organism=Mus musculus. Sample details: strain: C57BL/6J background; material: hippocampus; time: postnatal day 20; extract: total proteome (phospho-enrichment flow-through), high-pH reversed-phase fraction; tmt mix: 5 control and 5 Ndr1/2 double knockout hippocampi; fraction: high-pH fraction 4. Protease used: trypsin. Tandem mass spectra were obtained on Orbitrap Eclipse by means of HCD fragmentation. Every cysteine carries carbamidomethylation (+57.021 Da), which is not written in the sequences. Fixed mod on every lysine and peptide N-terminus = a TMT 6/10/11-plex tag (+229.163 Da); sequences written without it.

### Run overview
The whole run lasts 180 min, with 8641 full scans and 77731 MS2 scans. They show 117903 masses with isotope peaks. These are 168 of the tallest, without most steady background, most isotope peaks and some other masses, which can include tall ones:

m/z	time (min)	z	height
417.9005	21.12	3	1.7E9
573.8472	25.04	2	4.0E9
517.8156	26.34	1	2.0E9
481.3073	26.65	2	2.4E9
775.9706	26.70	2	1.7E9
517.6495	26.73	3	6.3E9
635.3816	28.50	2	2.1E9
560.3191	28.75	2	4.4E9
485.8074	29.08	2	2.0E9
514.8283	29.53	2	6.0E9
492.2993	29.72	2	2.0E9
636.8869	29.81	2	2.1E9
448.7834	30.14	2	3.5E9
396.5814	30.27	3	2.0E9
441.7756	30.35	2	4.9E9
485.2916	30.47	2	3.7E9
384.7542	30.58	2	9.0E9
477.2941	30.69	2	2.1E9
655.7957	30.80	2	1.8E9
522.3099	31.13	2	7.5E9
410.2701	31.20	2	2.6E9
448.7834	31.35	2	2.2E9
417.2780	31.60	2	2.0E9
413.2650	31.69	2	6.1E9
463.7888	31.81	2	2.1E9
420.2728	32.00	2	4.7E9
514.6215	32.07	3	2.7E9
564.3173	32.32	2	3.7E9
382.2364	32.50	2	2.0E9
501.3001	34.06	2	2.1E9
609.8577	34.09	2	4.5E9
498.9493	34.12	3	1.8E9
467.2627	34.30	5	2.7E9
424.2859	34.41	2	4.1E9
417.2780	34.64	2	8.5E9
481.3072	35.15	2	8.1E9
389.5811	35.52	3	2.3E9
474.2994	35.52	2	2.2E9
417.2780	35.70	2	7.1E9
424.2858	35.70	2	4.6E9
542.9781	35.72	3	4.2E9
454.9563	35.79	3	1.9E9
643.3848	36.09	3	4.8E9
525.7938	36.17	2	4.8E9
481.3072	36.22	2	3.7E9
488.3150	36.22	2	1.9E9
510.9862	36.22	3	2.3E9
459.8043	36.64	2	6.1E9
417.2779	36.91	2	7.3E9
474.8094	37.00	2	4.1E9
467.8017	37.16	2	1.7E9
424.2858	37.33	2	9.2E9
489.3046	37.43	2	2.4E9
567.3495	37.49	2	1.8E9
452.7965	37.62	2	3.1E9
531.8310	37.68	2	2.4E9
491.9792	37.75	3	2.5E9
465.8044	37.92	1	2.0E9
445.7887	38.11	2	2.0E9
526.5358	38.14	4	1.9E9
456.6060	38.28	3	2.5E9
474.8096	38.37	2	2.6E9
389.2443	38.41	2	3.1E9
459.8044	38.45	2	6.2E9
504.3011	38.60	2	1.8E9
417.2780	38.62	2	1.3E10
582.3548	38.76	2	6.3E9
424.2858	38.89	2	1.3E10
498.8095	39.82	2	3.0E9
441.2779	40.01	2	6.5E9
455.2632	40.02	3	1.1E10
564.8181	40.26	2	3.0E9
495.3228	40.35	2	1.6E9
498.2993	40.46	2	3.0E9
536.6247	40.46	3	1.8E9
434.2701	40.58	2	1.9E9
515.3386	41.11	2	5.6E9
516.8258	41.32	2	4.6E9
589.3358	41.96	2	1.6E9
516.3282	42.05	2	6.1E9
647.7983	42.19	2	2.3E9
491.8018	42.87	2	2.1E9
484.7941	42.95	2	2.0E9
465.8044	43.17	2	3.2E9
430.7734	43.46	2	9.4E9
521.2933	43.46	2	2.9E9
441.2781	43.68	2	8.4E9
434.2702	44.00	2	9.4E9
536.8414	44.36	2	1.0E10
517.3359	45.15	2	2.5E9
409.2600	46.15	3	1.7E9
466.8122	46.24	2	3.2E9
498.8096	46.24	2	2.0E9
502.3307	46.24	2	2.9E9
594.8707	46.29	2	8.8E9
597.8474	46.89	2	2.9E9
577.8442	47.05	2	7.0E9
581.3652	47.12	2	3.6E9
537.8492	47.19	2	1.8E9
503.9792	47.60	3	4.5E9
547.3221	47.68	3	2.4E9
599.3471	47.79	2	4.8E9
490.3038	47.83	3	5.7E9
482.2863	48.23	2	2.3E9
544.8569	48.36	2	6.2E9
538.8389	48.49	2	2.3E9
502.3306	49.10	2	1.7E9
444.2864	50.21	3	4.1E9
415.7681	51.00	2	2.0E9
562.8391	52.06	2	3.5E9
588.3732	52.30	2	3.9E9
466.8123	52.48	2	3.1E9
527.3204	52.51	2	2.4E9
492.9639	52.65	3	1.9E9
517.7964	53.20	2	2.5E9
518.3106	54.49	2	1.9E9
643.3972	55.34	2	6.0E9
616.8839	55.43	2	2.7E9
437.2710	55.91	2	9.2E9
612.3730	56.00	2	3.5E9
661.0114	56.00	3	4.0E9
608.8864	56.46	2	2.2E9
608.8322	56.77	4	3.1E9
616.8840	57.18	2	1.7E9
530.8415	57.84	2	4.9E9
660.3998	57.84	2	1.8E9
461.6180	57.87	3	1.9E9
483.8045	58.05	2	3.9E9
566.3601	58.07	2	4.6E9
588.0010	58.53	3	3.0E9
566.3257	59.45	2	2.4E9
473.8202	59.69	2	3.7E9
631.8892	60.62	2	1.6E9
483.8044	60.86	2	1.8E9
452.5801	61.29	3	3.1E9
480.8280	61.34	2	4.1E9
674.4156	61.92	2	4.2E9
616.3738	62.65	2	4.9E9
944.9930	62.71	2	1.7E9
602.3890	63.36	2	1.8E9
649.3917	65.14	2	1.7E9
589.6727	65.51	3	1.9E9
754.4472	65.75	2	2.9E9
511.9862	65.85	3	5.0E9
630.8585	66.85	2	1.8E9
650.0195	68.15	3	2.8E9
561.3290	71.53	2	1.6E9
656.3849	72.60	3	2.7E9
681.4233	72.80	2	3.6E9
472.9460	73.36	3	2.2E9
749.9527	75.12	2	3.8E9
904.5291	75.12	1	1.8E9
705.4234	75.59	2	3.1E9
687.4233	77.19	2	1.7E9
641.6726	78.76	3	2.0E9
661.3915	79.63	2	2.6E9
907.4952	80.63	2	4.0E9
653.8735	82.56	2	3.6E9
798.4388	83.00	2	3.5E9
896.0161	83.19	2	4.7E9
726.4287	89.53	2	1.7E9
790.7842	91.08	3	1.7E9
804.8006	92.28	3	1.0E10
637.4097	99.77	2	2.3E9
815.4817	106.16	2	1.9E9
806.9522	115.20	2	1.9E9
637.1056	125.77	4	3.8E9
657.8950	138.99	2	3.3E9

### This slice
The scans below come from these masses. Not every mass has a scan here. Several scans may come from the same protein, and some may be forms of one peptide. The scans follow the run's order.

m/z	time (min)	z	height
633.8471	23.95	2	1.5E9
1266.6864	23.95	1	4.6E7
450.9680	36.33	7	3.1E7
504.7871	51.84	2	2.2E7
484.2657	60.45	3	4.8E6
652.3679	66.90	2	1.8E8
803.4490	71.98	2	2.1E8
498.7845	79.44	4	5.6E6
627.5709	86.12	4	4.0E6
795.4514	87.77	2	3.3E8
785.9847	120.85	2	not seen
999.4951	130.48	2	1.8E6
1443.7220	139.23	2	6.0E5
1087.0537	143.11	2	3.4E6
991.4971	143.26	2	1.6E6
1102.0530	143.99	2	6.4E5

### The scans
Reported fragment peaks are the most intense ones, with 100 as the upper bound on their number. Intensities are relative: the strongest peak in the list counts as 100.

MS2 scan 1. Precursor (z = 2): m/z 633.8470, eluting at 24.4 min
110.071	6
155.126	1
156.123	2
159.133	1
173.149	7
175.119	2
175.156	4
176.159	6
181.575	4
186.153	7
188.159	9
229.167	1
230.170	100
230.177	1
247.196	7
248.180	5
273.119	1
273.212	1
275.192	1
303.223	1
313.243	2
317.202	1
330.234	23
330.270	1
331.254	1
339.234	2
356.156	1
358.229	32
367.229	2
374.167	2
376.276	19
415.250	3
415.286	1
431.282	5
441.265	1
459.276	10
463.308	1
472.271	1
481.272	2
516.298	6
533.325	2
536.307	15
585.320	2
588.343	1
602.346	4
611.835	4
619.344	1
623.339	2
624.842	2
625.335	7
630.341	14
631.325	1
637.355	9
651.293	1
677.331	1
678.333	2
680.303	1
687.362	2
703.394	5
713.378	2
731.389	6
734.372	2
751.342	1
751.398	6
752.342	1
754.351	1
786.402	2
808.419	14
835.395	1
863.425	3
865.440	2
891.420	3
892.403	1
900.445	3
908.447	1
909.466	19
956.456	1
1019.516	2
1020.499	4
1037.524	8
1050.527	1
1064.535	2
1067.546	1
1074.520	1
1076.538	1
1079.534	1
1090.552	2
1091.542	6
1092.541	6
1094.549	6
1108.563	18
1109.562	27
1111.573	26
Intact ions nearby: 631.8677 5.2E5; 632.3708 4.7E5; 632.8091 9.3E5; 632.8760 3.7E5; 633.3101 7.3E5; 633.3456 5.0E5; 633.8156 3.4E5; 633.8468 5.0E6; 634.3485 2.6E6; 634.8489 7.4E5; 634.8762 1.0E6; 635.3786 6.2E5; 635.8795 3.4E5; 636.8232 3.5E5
Proposed peptide: QTGNTCK [99%]
Fragment matches: cleaved tag = 230.17 | int TGN = 273.12 | a(1) = 330.23 | b(1) = 358.23 | int TGNT = 374.17 | y(1) = 376.28 | a(2) = 431.28 | b(2)-H2O = 441.27 | b(2) = 459.28 | b(3) = 516.30 | y(2) = 536.31 | a(4) = 602.35 | y(3)-H2O = 619.34 | precursor-H2O++ = 624.84 | precursor-NH3++ = 625.34 | b(4) = 630.34 | y(3) = 637.36 | a(5) = 703.39 | b(5)-H2O = 713.38 | b(5) = 731.39 | y(4)-NH3 = 734.37 | y(4) = 751.40 | y(5) = 808.42 | a(6) = 863.43 | b(6) = 891.42 | y(6) = 909.47

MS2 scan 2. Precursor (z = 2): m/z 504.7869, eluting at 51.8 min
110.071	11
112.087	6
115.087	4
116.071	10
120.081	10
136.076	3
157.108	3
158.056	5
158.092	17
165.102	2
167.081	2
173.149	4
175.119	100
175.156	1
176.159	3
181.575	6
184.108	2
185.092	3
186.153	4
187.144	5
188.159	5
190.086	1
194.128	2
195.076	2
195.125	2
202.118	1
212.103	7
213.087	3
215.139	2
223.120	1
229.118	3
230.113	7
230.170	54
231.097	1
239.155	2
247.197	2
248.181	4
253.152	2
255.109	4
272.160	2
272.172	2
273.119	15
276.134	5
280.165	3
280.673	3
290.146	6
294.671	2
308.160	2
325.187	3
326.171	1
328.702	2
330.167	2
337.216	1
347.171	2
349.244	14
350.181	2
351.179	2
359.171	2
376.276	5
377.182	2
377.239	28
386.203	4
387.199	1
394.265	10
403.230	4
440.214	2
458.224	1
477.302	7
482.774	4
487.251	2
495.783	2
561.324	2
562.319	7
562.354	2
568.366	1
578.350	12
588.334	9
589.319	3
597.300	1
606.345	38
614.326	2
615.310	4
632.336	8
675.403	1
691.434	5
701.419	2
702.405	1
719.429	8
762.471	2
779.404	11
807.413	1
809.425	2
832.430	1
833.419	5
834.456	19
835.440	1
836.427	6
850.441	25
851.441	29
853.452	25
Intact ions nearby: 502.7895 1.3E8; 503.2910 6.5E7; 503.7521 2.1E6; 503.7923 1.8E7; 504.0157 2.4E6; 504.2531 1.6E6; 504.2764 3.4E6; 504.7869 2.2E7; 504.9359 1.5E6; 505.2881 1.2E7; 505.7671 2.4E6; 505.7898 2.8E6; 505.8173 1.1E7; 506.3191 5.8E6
Proposed peptide: no peptide assigned

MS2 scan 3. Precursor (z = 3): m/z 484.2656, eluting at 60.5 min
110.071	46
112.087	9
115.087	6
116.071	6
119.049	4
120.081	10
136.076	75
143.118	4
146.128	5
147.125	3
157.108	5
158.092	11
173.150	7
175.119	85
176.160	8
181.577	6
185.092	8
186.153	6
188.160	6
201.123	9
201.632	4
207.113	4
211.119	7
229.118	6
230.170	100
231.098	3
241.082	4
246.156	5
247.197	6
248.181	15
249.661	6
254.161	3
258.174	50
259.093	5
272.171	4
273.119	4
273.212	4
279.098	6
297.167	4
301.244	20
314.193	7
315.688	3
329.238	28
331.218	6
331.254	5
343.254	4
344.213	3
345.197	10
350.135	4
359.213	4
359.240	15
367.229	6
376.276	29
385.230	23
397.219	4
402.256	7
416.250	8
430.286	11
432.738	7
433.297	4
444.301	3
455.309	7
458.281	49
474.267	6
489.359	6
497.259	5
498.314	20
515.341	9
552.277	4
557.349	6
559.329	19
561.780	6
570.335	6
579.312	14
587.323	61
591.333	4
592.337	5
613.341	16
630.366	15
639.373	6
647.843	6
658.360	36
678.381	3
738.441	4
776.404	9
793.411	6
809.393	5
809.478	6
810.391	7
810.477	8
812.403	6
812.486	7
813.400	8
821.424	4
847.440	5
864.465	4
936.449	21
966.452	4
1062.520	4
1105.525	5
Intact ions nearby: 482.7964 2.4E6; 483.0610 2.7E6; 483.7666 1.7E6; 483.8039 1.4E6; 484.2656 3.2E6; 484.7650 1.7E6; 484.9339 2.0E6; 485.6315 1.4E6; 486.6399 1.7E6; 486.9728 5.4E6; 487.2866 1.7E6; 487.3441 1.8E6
Proposed peptide: VEEAYDLARR [99%]
Fragment matches: imm. R-NH3 = 112.09 | imm. Y = 136.08 | y(1)-H2O = 157.11 | y(1)-NH3 = 158.09 | y(1) = 175.12 | int DL-CO = 201.12 | y(3)++ = 201.63 | int DL = 229.12 | cleaved tag = 230.17 | int EE-CO = 231.10 | int EE-H2O = 241.08 | y(4)-NH3++ = 249.66 | y(4)++ = 258.17 | int EE = 259.09 | int YD = 279.10 | a(1) = 301.24 | y(2)-NH3 = 314.19 | y(5)++ = 315.69 | b(1) = 329.24 | y(2) = 331.22 | int AYD = 350.14 | y(3)-NH3 = 385.23 | y(6)++ = 397.22 | y(3) = 402.26 | a(2) = 430.29 | y(7)++ = 432.74 | b(2) = 458.28 | y(8)++ = 497.26 | y(4)-NH3 = 498.31 | y(4) = 515.34 | a(3) = 559.33 | y(9)++ = 561.78 | b(3) = 587.32 | y(5)-NH3 = 613.34 | y(5) = 630.37 | b(4) = 658.36 | y(6)-NH3 = 776.40 | b(5) = 821.42 | y(7)-NH3 = 847.44 | y(7) = 864.47 | b(6) = 936.45 | y(9)-NH3 = 1105.53

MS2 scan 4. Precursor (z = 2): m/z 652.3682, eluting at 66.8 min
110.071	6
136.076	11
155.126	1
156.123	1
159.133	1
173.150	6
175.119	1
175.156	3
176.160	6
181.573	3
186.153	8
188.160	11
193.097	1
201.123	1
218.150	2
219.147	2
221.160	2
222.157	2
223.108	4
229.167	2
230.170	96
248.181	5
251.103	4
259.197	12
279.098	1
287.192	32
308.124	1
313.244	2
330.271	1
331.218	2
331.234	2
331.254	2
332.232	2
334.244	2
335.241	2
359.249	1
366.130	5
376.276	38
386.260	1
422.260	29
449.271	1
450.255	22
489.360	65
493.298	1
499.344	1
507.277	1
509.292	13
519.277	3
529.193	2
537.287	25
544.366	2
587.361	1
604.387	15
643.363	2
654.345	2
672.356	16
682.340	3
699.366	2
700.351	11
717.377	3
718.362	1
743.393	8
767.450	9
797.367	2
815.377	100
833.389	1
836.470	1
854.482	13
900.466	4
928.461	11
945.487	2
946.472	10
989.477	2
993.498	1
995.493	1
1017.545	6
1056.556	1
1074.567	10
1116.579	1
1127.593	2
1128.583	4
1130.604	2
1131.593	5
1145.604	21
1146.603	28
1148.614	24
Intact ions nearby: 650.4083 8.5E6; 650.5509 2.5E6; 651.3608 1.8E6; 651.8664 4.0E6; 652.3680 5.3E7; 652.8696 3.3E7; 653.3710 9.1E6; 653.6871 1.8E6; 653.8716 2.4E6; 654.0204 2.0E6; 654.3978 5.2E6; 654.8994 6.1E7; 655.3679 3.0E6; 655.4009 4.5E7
Proposed peptide: GYSYDLK [99%]
Fragment matches: imm. Y = 136.08 | int YS-CO = 223.11 | cleaved tag = 230.17 | int YS = 251.10 | a(1) = 259.20 | int YD = 279.10 | b(1) = 287.19 | y(1)-NH3 = 359.25 | int SYD = 366.13 | y(1) = 376.28 | a(2) = 422.26 | b(2) = 450.26 | y(2) = 489.36 | a(3) = 509.29 | b(3)-H2O = 519.28 | int YSYD = 529.19 | b(3) = 537.29 | y(3)-NH3 = 587.36 | y(3) = 604.39 | precursor-H2O++ = 643.36 | a(4) = 672.36 | b(4)-H2O = 682.34 | b(4) = 700.35 | y(4) = 767.45 | b(5)-H2O = 797.37 | b(5) = 815.38 | y(5)-H2O = 836.47 | y(5) = 854.48 | a(6) = 900.47 | b(6) = 928.46 | y(6) = 1017.55

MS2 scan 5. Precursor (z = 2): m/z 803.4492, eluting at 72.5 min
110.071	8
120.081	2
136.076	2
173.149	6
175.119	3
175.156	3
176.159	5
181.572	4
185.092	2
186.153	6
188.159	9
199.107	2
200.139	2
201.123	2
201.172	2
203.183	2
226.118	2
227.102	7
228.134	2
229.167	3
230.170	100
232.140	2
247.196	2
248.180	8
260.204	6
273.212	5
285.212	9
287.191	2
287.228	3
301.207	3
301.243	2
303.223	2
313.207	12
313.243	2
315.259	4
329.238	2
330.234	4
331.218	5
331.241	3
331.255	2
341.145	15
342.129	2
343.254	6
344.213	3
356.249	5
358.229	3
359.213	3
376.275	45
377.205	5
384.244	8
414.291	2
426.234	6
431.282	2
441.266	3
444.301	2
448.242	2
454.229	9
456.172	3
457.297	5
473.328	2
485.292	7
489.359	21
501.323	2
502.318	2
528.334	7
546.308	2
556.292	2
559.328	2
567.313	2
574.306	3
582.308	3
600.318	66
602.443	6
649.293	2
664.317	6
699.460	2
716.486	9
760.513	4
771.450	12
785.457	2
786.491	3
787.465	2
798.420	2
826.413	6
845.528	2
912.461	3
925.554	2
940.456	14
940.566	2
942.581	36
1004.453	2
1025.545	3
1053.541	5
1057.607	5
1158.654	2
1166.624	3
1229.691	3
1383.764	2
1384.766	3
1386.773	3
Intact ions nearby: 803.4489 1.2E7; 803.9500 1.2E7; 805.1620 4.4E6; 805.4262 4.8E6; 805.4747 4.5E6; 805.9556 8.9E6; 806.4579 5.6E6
Proposed peptide: M[+15.9949]ATDPENIIK [99%]
Fragment matches: cleaved tag = 230.17 | int PEN = 341.15 | int DPE = 342.13 | y(1) = 376.28 | b(1) = 377.21 | b(2)-CH4SO = 384.24 | b(2) = 448.24 | int PENI = 454.23 | int DPEN = 456.17 | b(3)-CH4SO = 485.29 | y(2) = 489.36 | int PENII = 567.31 | b(4)-CH4SO = 600.32 | y(3) = 602.44 | b(4) = 664.32 | y(4)-NH3 = 699.46 | y(4) = 716.49 | precursor-CH4SO++ = 771.45 | b(6)-CH4SO = 826.41 | y(5) = 845.53 | y(6)-NH3 = 925.55 | b(7)-CH4SO = 940.46 | y(6) = 942.58 | b(7) = 1004.45 | b(8)-CH4SO = 1053.54 | y(7) = 1057.61 | y(8) = 1158.65 | b(9)-CH4SO = 1166.62 | y(9) = 1229.69

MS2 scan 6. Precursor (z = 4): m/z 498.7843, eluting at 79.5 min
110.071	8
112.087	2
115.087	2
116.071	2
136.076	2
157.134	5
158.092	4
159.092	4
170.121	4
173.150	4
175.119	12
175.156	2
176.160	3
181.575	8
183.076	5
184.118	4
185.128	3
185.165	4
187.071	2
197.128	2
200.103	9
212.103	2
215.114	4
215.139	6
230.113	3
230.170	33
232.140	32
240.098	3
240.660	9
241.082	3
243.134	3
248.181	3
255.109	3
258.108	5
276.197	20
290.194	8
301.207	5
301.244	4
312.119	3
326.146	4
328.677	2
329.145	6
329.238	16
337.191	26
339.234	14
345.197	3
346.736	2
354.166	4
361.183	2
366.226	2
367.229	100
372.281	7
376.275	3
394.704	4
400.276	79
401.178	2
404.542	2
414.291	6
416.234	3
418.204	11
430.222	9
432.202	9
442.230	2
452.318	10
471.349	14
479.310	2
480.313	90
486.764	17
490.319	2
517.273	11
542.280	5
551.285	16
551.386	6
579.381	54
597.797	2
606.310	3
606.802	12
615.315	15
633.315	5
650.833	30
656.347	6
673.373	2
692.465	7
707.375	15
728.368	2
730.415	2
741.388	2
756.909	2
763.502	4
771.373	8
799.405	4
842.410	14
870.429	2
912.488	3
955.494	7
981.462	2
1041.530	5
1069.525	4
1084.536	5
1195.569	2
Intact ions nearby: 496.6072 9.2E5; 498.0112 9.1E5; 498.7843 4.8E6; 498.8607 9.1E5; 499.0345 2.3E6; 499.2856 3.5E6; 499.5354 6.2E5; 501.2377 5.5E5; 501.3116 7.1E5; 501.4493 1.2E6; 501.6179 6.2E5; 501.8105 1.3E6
Proposed peptide: HLVIAQELADRVGEGR [99%]
Fragment matches: imm. H = 110.07 | imm. R-NH3 = 112.09 | int IA-CO = 157.13 | y(1)-NH3 = 158.09 | y(1) = 175.12 | b(1)++ = 184.12 | int IA = 185.13 | int AD = 187.07 | int AQ = 200.10 | y(2)-NH3 = 215.11 | int EL-CO = 215.14 | int QE-CO = 230.11 | cleaved tag = 230.17 | y(2) = 232.14 | int QE-H2O = 240.10 | b(2)++ = 240.66 | int EL = 243.13 | int QE = 258.11 | b(3)++ = 290.19 | y(6)-NH3++ = 328.68 | int AQE = 329.15 | y(6)++ = 337.19 | a(1) = 339.23 | b(4)++ = 346.74 | y(3) = 361.18 | b(1) = 367.23 | y(7)++ = 394.70 | y(4)-NH3 = 401.18 | y(4) = 418.20 | y(8)++ = 430.22 | int IAQE = 442.23 | a(2) = 452.32 | b(2) = 480.31 | y(9)++ = 486.76 | y(5) = 517.27 | y(10)-H2O++ = 542.28 | y(10)++ = 551.29 | a(3) = 551.39 | b(3) = 579.38 | y(11)-H2O++ = 606.31 | y(11)-NH3++ = 606.80 | y(11)++ = 615.32 | y(12)++ = 650.83 | y(6)-NH3 = 656.35 | y(6) = 673.37 | b(4) = 692.47 | y(13)++ = 707.38 | y(14)++ = 756.91 | b(5) = 763.50 | y(7)-NH3 = 771.37 | y(8)-NH3 = 842.41 | y(9)-NH3 = 955.49 | y(10)-NH3 = 1084.54

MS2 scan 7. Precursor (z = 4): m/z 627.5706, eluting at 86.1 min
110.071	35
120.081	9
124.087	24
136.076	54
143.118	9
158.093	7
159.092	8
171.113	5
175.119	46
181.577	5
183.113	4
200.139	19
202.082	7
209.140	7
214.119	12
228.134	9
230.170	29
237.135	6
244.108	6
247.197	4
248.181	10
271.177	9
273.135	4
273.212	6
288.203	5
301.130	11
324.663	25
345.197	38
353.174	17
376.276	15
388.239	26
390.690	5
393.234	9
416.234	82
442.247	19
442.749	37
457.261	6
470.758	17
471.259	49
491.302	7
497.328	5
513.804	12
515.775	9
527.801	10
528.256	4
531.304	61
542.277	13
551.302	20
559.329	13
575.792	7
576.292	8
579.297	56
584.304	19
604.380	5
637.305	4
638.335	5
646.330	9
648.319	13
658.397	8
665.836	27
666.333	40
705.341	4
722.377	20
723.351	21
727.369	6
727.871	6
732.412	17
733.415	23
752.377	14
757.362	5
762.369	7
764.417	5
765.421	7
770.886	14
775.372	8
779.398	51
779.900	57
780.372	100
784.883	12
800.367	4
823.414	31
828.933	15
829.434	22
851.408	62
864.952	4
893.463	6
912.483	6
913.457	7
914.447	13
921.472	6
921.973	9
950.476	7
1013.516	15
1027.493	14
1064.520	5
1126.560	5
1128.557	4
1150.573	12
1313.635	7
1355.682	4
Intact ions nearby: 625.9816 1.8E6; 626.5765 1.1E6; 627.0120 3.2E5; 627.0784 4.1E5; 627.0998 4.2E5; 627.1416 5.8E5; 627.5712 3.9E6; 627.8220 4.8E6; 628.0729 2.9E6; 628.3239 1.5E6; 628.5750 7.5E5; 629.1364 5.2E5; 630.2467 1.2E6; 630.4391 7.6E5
Proposed peptide: DAYSGGAVNLYHVREDGWIR [99%]
Fragment matches: imm. H = 110.07 | imm. Y = 136.08 | int AV-CO = 143.12 | y(1)-NH3 = 158.09 | imm. W = 159.09 | int AV = 171.11 | y(1) = 175.12 | int NL-CO = 200.14 | int SGG = 202.08 | int HV-CO = 209.14 | int VN = 214.12 | int NL = 228.13 | cleaved tag = 230.17 | int HV = 237.14 | int GW = 244.11 | y(2)-NH3 = 271.18 | int YH-CO = 273.14 | y(2) = 288.20 | int YH = 301.13 | b(1) = 345.20 | a(2) = 388.24 | int HVR = 393.23 | b(2) = 416.23 | y(8)++ = 515.78 | int NLYH = 528.26 | y(4) = 531.30 | a(3) = 551.30 | y(9)-NH3++ = 575.79 | y(9)-NH3++ M+1 = 576.29 | b(3) = 579.30 | y(9)++ = 584.30 | a(4) = 638.34 | y(5) = 646.33 | b(4)-H2O = 648.32 | y(10)++ = 665.84 | b(4) = 666.33 | b(5)-H2O = 705.34 | y(11)++ = 722.38 | b(5) = 723.35 | a(6) = 752.38 | y(6)-H2O = 757.36 | b(6)-H2O = 762.37 | y(12)-NH3++ = 770.89 | y(6) = 775.37 | y(12)++ = 779.40 | b(13)-H2O++ = 779.90 | b(6) = 780.37 | a(7) = 823.41 | y(13)++ = 828.93 | y(13)++ M+1 = 829.43 | b(7) = 851.41 | y(7)-H2O = 913.46 | y(7)-NH3 = 914.45 | y(16)++ = 921.47 | y(16)++ M+1 = 921.97 | b(8) = 950.48 | y(8)-NH3 = 1013.52 | b(9) = 1064.52 | y(9)-NH3 = 1150.57 | y(10)-NH3 = 1313.64

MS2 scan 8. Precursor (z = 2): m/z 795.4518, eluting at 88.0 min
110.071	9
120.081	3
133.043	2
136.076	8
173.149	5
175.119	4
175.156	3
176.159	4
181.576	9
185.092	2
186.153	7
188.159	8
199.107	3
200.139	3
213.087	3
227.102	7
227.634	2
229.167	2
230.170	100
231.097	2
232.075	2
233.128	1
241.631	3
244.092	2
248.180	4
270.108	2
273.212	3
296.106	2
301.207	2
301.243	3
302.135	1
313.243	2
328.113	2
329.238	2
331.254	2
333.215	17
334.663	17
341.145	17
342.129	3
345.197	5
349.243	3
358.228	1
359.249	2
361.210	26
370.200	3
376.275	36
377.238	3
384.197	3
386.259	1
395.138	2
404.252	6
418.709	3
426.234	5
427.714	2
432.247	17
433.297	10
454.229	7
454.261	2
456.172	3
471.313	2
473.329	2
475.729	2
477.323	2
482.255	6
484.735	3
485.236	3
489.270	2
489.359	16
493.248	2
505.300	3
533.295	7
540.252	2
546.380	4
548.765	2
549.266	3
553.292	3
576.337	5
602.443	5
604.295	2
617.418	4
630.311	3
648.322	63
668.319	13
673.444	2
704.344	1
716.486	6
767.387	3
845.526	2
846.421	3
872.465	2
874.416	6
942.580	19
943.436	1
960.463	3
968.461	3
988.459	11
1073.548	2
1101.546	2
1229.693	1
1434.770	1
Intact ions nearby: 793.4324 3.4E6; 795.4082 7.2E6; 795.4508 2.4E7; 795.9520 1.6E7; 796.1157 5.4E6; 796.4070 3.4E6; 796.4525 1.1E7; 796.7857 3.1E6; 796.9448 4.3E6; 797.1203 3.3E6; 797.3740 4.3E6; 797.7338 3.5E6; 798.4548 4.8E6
Against scan 5, the neutral mass is about 15.99 Da lighter. Shared peaks include scan 5's y(1), y(2), y(3), y(4), y(5), y(6) and y(9). Moved by the same mass: scan 5's b(1) to 361.21, b(2) to 432.25, b(4) to 648.32, b(7) to 988.46.
Proposed peptide: MATDPENIIK [99%]
Fragment matches: cleaved tag = 230.17 | a(1) = 333.22 | int PEN = 341.15 | int DPE = 342.13 | y(1)-NH3 = 359.25 | b(1) = 361.21 | y(1) = 376.28 | a(2) = 404.25 | b(2) = 432.25 | int PENI = 454.23 | int DPEN = 456.17 | y(2) = 489.36 | a(3) = 505.30 | b(3) = 533.30 | y(3) = 602.44 | b(4)-H2O = 630.31 | b(4) = 648.32 | y(4) = 716.49 | y(5) = 845.53 | a(6) = 846.42 | b(6) = 874.42 | y(6) = 942.58 | a(7) = 960.46 | b(7) = 988.46 | a(8) = 1073.55 | b(8) = 1101.55 | y(9) = 1229.69

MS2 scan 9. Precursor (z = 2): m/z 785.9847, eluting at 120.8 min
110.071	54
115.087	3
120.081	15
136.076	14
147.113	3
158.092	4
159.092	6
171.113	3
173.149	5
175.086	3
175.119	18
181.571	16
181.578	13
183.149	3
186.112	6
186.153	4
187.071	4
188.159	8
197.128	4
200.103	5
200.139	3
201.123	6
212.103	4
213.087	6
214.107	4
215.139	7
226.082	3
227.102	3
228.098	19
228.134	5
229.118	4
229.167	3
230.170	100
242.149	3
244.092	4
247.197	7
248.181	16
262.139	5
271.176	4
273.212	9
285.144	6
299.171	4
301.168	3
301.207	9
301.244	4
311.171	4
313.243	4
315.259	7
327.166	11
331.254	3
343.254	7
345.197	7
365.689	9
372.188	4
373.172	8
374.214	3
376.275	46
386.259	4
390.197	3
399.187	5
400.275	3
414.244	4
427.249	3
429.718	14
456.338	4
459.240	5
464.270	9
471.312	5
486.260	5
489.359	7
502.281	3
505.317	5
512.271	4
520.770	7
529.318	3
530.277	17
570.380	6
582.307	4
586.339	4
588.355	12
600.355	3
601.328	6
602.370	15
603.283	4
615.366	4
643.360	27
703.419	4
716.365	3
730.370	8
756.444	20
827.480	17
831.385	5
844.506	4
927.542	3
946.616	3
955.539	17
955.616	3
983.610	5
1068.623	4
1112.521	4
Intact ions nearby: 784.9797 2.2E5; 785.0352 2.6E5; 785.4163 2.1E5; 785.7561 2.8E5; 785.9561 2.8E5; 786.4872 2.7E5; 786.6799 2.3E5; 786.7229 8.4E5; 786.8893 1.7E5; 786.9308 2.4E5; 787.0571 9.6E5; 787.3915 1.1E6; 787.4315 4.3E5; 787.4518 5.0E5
Proposed peptide: none found

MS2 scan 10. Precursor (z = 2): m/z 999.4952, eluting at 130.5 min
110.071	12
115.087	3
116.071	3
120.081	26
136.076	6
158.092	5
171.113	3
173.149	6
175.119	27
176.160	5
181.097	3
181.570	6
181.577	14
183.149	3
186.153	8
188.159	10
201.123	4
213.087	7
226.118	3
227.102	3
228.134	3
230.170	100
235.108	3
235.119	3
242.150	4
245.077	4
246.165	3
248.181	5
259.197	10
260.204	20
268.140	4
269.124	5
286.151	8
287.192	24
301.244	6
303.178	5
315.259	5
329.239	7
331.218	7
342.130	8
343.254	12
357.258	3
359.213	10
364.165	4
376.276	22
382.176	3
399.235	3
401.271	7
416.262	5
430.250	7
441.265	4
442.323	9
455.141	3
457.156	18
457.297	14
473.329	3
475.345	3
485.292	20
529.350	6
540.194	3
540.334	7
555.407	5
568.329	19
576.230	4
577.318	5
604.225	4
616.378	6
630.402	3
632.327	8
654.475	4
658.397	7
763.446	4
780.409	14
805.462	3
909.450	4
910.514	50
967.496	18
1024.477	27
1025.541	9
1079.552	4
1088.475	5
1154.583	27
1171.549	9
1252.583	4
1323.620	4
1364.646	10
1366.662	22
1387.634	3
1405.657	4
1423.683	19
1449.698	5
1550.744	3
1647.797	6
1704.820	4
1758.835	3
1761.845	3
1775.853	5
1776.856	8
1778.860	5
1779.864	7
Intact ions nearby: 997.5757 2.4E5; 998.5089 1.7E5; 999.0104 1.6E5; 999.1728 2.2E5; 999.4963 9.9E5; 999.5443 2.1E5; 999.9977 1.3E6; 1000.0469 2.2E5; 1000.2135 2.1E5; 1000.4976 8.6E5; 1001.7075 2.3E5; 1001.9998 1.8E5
Proposed peptide: GPTM[+15.9949]PDEDFFSLIQR [99%]
Fragment matches: imm. F = 120.08 | y(1)-NH3 = 158.09 | y(1) = 175.12 | cleaved tag = 230.17 | a(1) = 259.20 | y(2)-NH3 = 286.15 | b(1) = 287.19 | y(2) = 303.18 | int PDE = 342.13 | int FFS-H2O = 364.17 | int FFS = 382.18 | y(3)-NH3 = 399.24 | y(3) = 416.26 | int PDED = 457.16 | a(3) = 457.30 | b(3) = 485.29 | y(4) = 529.35 | b(4)-CH4SO = 568.33 | int PDEDF = 604.23 | y(5) = 616.38 | b(4) = 632.33 | y(6) = 763.45 | b(6)-CH4SO = 780.41 | b(7)-CH4SO = 909.45 | y(7) = 910.51 | precursor-CH4SO++ = 967.50 | b(8)-CH4SO = 1024.48 | y(8) = 1025.54 | b(8) = 1088.48 | y(9) = 1154.58 | b(9)-CH4SO = 1171.55 | y(10)-NH3 = 1252.58 | y(11) = 1366.66 | y(12)-CH4SO = 1449.70 | y(13)-CH4SO = 1550.74 | y(14)-CH4SO = 1647.80

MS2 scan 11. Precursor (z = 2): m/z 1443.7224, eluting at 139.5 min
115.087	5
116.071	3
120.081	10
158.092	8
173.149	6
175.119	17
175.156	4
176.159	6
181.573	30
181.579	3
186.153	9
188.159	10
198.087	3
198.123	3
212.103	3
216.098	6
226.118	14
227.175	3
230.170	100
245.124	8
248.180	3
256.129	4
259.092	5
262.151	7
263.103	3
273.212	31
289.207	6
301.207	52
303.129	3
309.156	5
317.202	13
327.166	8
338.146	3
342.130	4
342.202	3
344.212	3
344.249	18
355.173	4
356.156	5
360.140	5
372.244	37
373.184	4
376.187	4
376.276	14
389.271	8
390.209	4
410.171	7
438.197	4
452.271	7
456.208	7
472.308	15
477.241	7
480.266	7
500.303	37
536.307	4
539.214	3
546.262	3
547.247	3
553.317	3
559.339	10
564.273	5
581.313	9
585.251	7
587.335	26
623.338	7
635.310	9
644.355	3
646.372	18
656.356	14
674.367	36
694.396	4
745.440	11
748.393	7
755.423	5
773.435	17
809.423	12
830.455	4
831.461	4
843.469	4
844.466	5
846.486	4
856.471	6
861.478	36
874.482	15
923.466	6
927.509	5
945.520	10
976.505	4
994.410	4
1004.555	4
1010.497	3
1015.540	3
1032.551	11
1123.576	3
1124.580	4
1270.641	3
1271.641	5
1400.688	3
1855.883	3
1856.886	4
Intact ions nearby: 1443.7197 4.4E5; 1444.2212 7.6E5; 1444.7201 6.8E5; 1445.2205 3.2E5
Proposed peptide: AAQSSVTASPQTEEFFDLIASSQSR [99%]
Fragment matches: imm. F = 120.08 | y(1)-NH3 = 158.09 | y(1) = 175.12 | int QS-H2O = 198.09 | int PQ-CO = 198.12 | int QS = 216.10 | int PQ = 226.12 | int LI = 227.18 | cleaved tag = 230.17 | y(2)-NH3 = 245.12 | int ASP = 256.13 | int EE = 259.09 | y(2) = 262.15 | int FD = 263.10 | a(1) = 273.21 | b(1) = 301.21 | int QSS = 303.13 | int PQT-H2O = 309.16 | int PQT = 327.17 | int TEE-H2O = 342.13 | int DLI = 342.20 | a(2) = 344.25 | int TEE = 360.14 | b(2) = 372.24 | y(3)-NH3 = 373.18 | int FDL = 376.19 | y(3) = 390.21 | int FFD = 410.17 | int PQTE = 456.21 | a(3) = 472.31 | y(4) = 477.24 | b(3) = 500.30 | int EFFD = 539.21 | y(5)-H2O = 546.26 | y(5)-NH3 = 547.25 | a(4) = 559.34 | y(5) = 564.27 | int PQTEE = 585.25 | b(4) = 587.34 | y(6) = 635.31 | a(5) = 646.37 | b(5)-H2O = 656.36 | b(5) = 674.37 | a(6) = 745.44 | y(7) = 748.39 | b(6)-H2O = 755.42 | b(6) = 773.44 | y(8)-H2O = 843.47 | a(7) = 846.49 | b(7)-H2O = 856.47 | y(8) = 861.48 | b(7) = 874.48 | b(8)-H2O = 927.51 | b(8) = 945.52 | y(9) = 976.51 | a(9) = 1004.56 | b(9) = 1032.55 | y(10) = 1123.58 | y(10) M+1 = 1124.58 | y(11) = 1270.64

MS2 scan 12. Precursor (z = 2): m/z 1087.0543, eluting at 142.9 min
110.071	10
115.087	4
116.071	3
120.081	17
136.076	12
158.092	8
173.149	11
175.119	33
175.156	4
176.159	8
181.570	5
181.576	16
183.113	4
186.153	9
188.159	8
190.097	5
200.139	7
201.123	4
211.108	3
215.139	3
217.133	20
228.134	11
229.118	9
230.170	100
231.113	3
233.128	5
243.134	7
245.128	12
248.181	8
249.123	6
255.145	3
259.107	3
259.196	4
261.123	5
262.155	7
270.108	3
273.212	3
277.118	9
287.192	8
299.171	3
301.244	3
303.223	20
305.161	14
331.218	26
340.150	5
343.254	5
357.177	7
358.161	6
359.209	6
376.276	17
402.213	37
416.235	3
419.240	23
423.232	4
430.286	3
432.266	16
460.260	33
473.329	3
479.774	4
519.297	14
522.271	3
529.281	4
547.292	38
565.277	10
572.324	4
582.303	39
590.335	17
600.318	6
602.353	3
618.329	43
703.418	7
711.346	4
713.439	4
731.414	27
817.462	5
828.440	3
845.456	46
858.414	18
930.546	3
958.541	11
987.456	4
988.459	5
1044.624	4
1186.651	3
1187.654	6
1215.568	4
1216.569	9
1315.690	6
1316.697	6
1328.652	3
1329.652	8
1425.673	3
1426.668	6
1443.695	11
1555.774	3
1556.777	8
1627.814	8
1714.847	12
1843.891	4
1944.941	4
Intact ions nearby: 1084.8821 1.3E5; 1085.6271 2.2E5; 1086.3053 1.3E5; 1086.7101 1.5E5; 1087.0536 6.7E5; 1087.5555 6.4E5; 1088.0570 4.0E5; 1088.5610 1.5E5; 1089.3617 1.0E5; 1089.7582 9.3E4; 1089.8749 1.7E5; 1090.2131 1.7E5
Proposed peptide: TESALNIEVEFEYPFR [99%]
Fragment matches: imm. F = 120.08 | imm. Y = 136.08 | y(1)-NH3 = 158.09 | y(1) = 175.12 | int LN-CO = 200.14 | int EV-CO = 201.12 | int EV-H2O = 211.11 | int IE-CO = 215.14 | int PF-CO = 217.13 | int LN = 228.13 | int EV = 229.12 | cleaved tag = 230.17 | int YP-CO = 233.13 | int IE = 243.13 | int PF = 245.13 | int EF-CO = 249.12 | int EF-H2O = 259.11 | int YP = 261.12 | int EF = 277.12 | int ALN = 299.17 | a(1) = 303.22 | y(2)-NH3 = 305.16 | b(1) = 331.22 | int EVE-H2O = 340.15 | int NIE = 357.18 | int EVE = 358.16 | y(3)-NH3 = 402.21 | y(3) = 419.24 | a(2) = 432.27 | b(2) = 460.26 | a(3) = 519.30 | b(3)-H2O = 529.28 | b(3) = 547.29 | y(4)-NH3 = 565.28 | y(4) = 582.30 | a(4) = 590.34 | b(4)-H2O = 600.32 | b(4) = 618.33 | a(5) = 703.42 | y(5) = 711.35 | b(5) = 731.41 | a(6) = 817.46 | b(6) = 845.46 | y(6) = 858.41 | a(7) = 930.55 | b(7) = 958.54 | y(7) = 987.46 | b(9) = 1186.65 | y(9) = 1215.57 | b(10) = 1315.69 | b(10) M+1 = 1316.70 | y(10) = 1328.65 | y(11)-NH3 = 1425.67 | y(12) = 1555.77

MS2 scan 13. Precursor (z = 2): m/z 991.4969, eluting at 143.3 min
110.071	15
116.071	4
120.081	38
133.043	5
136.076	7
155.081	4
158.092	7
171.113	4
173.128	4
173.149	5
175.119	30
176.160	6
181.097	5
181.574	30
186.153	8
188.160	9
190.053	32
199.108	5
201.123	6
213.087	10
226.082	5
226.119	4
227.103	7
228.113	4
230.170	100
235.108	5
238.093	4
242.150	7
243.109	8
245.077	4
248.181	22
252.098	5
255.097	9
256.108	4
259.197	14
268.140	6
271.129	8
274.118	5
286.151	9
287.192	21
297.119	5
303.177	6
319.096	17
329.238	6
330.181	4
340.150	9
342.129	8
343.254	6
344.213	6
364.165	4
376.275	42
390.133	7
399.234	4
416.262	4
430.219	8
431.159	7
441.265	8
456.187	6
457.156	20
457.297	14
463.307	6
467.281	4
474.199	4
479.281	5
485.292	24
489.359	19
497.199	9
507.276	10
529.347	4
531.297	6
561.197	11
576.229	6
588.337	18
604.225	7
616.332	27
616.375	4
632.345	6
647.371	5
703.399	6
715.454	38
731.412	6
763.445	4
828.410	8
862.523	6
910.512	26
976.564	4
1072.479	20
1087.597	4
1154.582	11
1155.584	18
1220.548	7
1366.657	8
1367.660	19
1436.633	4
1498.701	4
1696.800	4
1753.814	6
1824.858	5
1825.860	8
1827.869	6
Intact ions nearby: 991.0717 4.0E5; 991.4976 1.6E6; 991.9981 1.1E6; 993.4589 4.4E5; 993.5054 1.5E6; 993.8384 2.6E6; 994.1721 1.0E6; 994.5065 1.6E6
Against scan 10, the neutral mass is about 16.00 Da lighter. Shared peaks include that scan's y(2), y(3), y(4), y(5), y(6), y(7), y(9) and y(11). Moved by the same mass: that scan's b(4) to 616.33, b(8) to 1072.48.
Proposed peptide: GPTMPDEDFFSLIQR [99%]
Fragment matches: imm. F = 120.08 | y(1)-NH3 = 158.09 | y(1) = 175.12 | cleaved tag = 230.17 | a(1) = 259.20 | y(2)-NH3 = 286.15 | b(1) = 287.19 | y(2) = 303.18 | int PDE = 342.13 | y(3)-NH3 = 399.23 | y(3) = 416.26 | int PDED = 457.16 | a(3) = 457.30 | b(3)-H2O = 467.28 | b(3) = 485.29 | int DFFS = 497.20 | y(4) = 529.35 | a(4) = 588.34 | int PDEDF = 604.23 | b(4) = 616.33 | y(5) = 616.38 | y(6) = 763.45 | b(6) = 828.41 | y(7) = 910.51 | b(8) = 1072.48 | y(9) = 1154.58 | y(11) = 1366.66

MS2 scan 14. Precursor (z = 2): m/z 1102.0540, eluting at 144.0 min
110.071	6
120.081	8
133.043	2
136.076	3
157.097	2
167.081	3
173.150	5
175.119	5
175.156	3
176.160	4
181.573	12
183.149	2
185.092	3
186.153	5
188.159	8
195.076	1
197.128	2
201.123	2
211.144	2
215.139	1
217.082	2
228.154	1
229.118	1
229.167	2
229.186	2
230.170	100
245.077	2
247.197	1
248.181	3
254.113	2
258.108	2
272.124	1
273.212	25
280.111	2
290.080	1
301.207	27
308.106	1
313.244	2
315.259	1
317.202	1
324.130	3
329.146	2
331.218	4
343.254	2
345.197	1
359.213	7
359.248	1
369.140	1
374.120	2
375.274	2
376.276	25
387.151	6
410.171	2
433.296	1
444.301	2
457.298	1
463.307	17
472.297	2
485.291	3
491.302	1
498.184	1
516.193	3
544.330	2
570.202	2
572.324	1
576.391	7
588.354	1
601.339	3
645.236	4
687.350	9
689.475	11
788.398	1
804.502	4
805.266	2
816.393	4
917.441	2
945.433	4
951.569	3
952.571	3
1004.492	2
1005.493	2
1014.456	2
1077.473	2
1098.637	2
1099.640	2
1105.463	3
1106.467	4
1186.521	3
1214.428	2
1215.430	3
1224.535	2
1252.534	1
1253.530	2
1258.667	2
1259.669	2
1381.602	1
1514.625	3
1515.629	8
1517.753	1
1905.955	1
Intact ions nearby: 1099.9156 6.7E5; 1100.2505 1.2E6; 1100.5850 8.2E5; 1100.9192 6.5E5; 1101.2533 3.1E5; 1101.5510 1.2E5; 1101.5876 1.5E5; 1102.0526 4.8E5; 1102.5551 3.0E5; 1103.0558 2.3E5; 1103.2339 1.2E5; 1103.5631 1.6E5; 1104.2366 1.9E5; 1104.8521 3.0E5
Proposed peptide: APSSDEECFFDLLSK [99%]
Fragment matches: imm. F = 120.08 | imm. C(cam) = 133.04 | cleaved tag = 230.17 | int PSS-H2O = 254.11 | int PSS = 272.12 | a(1) = 273.21 | b(1) = 301.21 | y(1)-NH3 = 359.25 | int DEE = 374.12 | y(1) = 376.28 | int PSSD = 387.15 | int FFD = 410.17 | a(3) = 457.30 | y(2) = 463.31 | b(3) = 485.29 | int PSSDE = 516.19 | a(4) = 544.33 | int CFFD = 570.20 | b(4) = 572.32 | y(3) = 576.39 | int PSSDEE = 645.24 | b(5) = 687.35 | y(4) = 689.48 | a(6) = 788.40 | y(5) = 804.50 | b(6) = 816.39 | a(7) = 917.44 | b(7) = 945.43 | y(6) = 951.57 | a(8) = 1077.47 | y(7) = 1098.64 | y(7) M+1 = 1099.64 | b(8) = 1105.46 | b(8) M+1 = 1106.47 | a(9) = 1224.54 | b(9) = 1252.53 | b(9) M+1 = 1253.53 | y(8) = 1258.67 | y(8) M+1 = 1259.67 | b(10)-H2O = 1381.60 | b(11) = 1514.63

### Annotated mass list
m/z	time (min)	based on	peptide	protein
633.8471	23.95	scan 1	QTGNTCK	Syp
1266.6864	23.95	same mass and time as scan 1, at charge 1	QTGNTCK	Syp
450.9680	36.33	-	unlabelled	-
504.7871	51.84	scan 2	unlabelled	-
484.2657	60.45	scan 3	VEEAYDLARR	Psmb5
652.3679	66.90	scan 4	GYSYDLK	Psmb5
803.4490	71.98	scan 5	M[+15.9949]ATDPENIIK	Syp
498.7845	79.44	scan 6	HLVIAQELADRVGEGR	Gpsm1
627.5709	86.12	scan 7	DAYSGGAVNLYHVREDGWIR	Psmb5
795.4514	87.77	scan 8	MATDPENIIK	Syp
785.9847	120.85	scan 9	unlabelled	-
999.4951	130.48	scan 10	GPTM[+15.9949]PDEDFFSLIQR	Gpsm1
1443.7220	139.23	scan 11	AAQSSVTASPQTEEFFDLIASSQSR	Gpsm1
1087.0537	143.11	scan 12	TESALNIEVEFEYPFR	Syp
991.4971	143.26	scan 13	GPTMPDEDFFSLIQR	Gpsm1
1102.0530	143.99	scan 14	APSSDEECFFDLLSK	Gpsm1

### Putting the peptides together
- Scans 1, 5, 8 and 12: 3 peptides of Synaptophysin (Syp, Q62277). These scans cover residues 61-76, 170-179 and 186-192 of its 314 residues.
- Scans 3, 4 and 7: 3 peptides of Proteasome subunit beta type-5 (Psmb5, O55234). These scans cover residues 201-217 and 226-245 of its 264 residues.
- Scans 6, 10, 11, 13 and 14: 4 peptides of G-protein-signaling modulator 1 (Gpsm1, Q6IR34). These scans cover residues 312-327, 488-502, 535-559 and 623-637 of its 673 residues.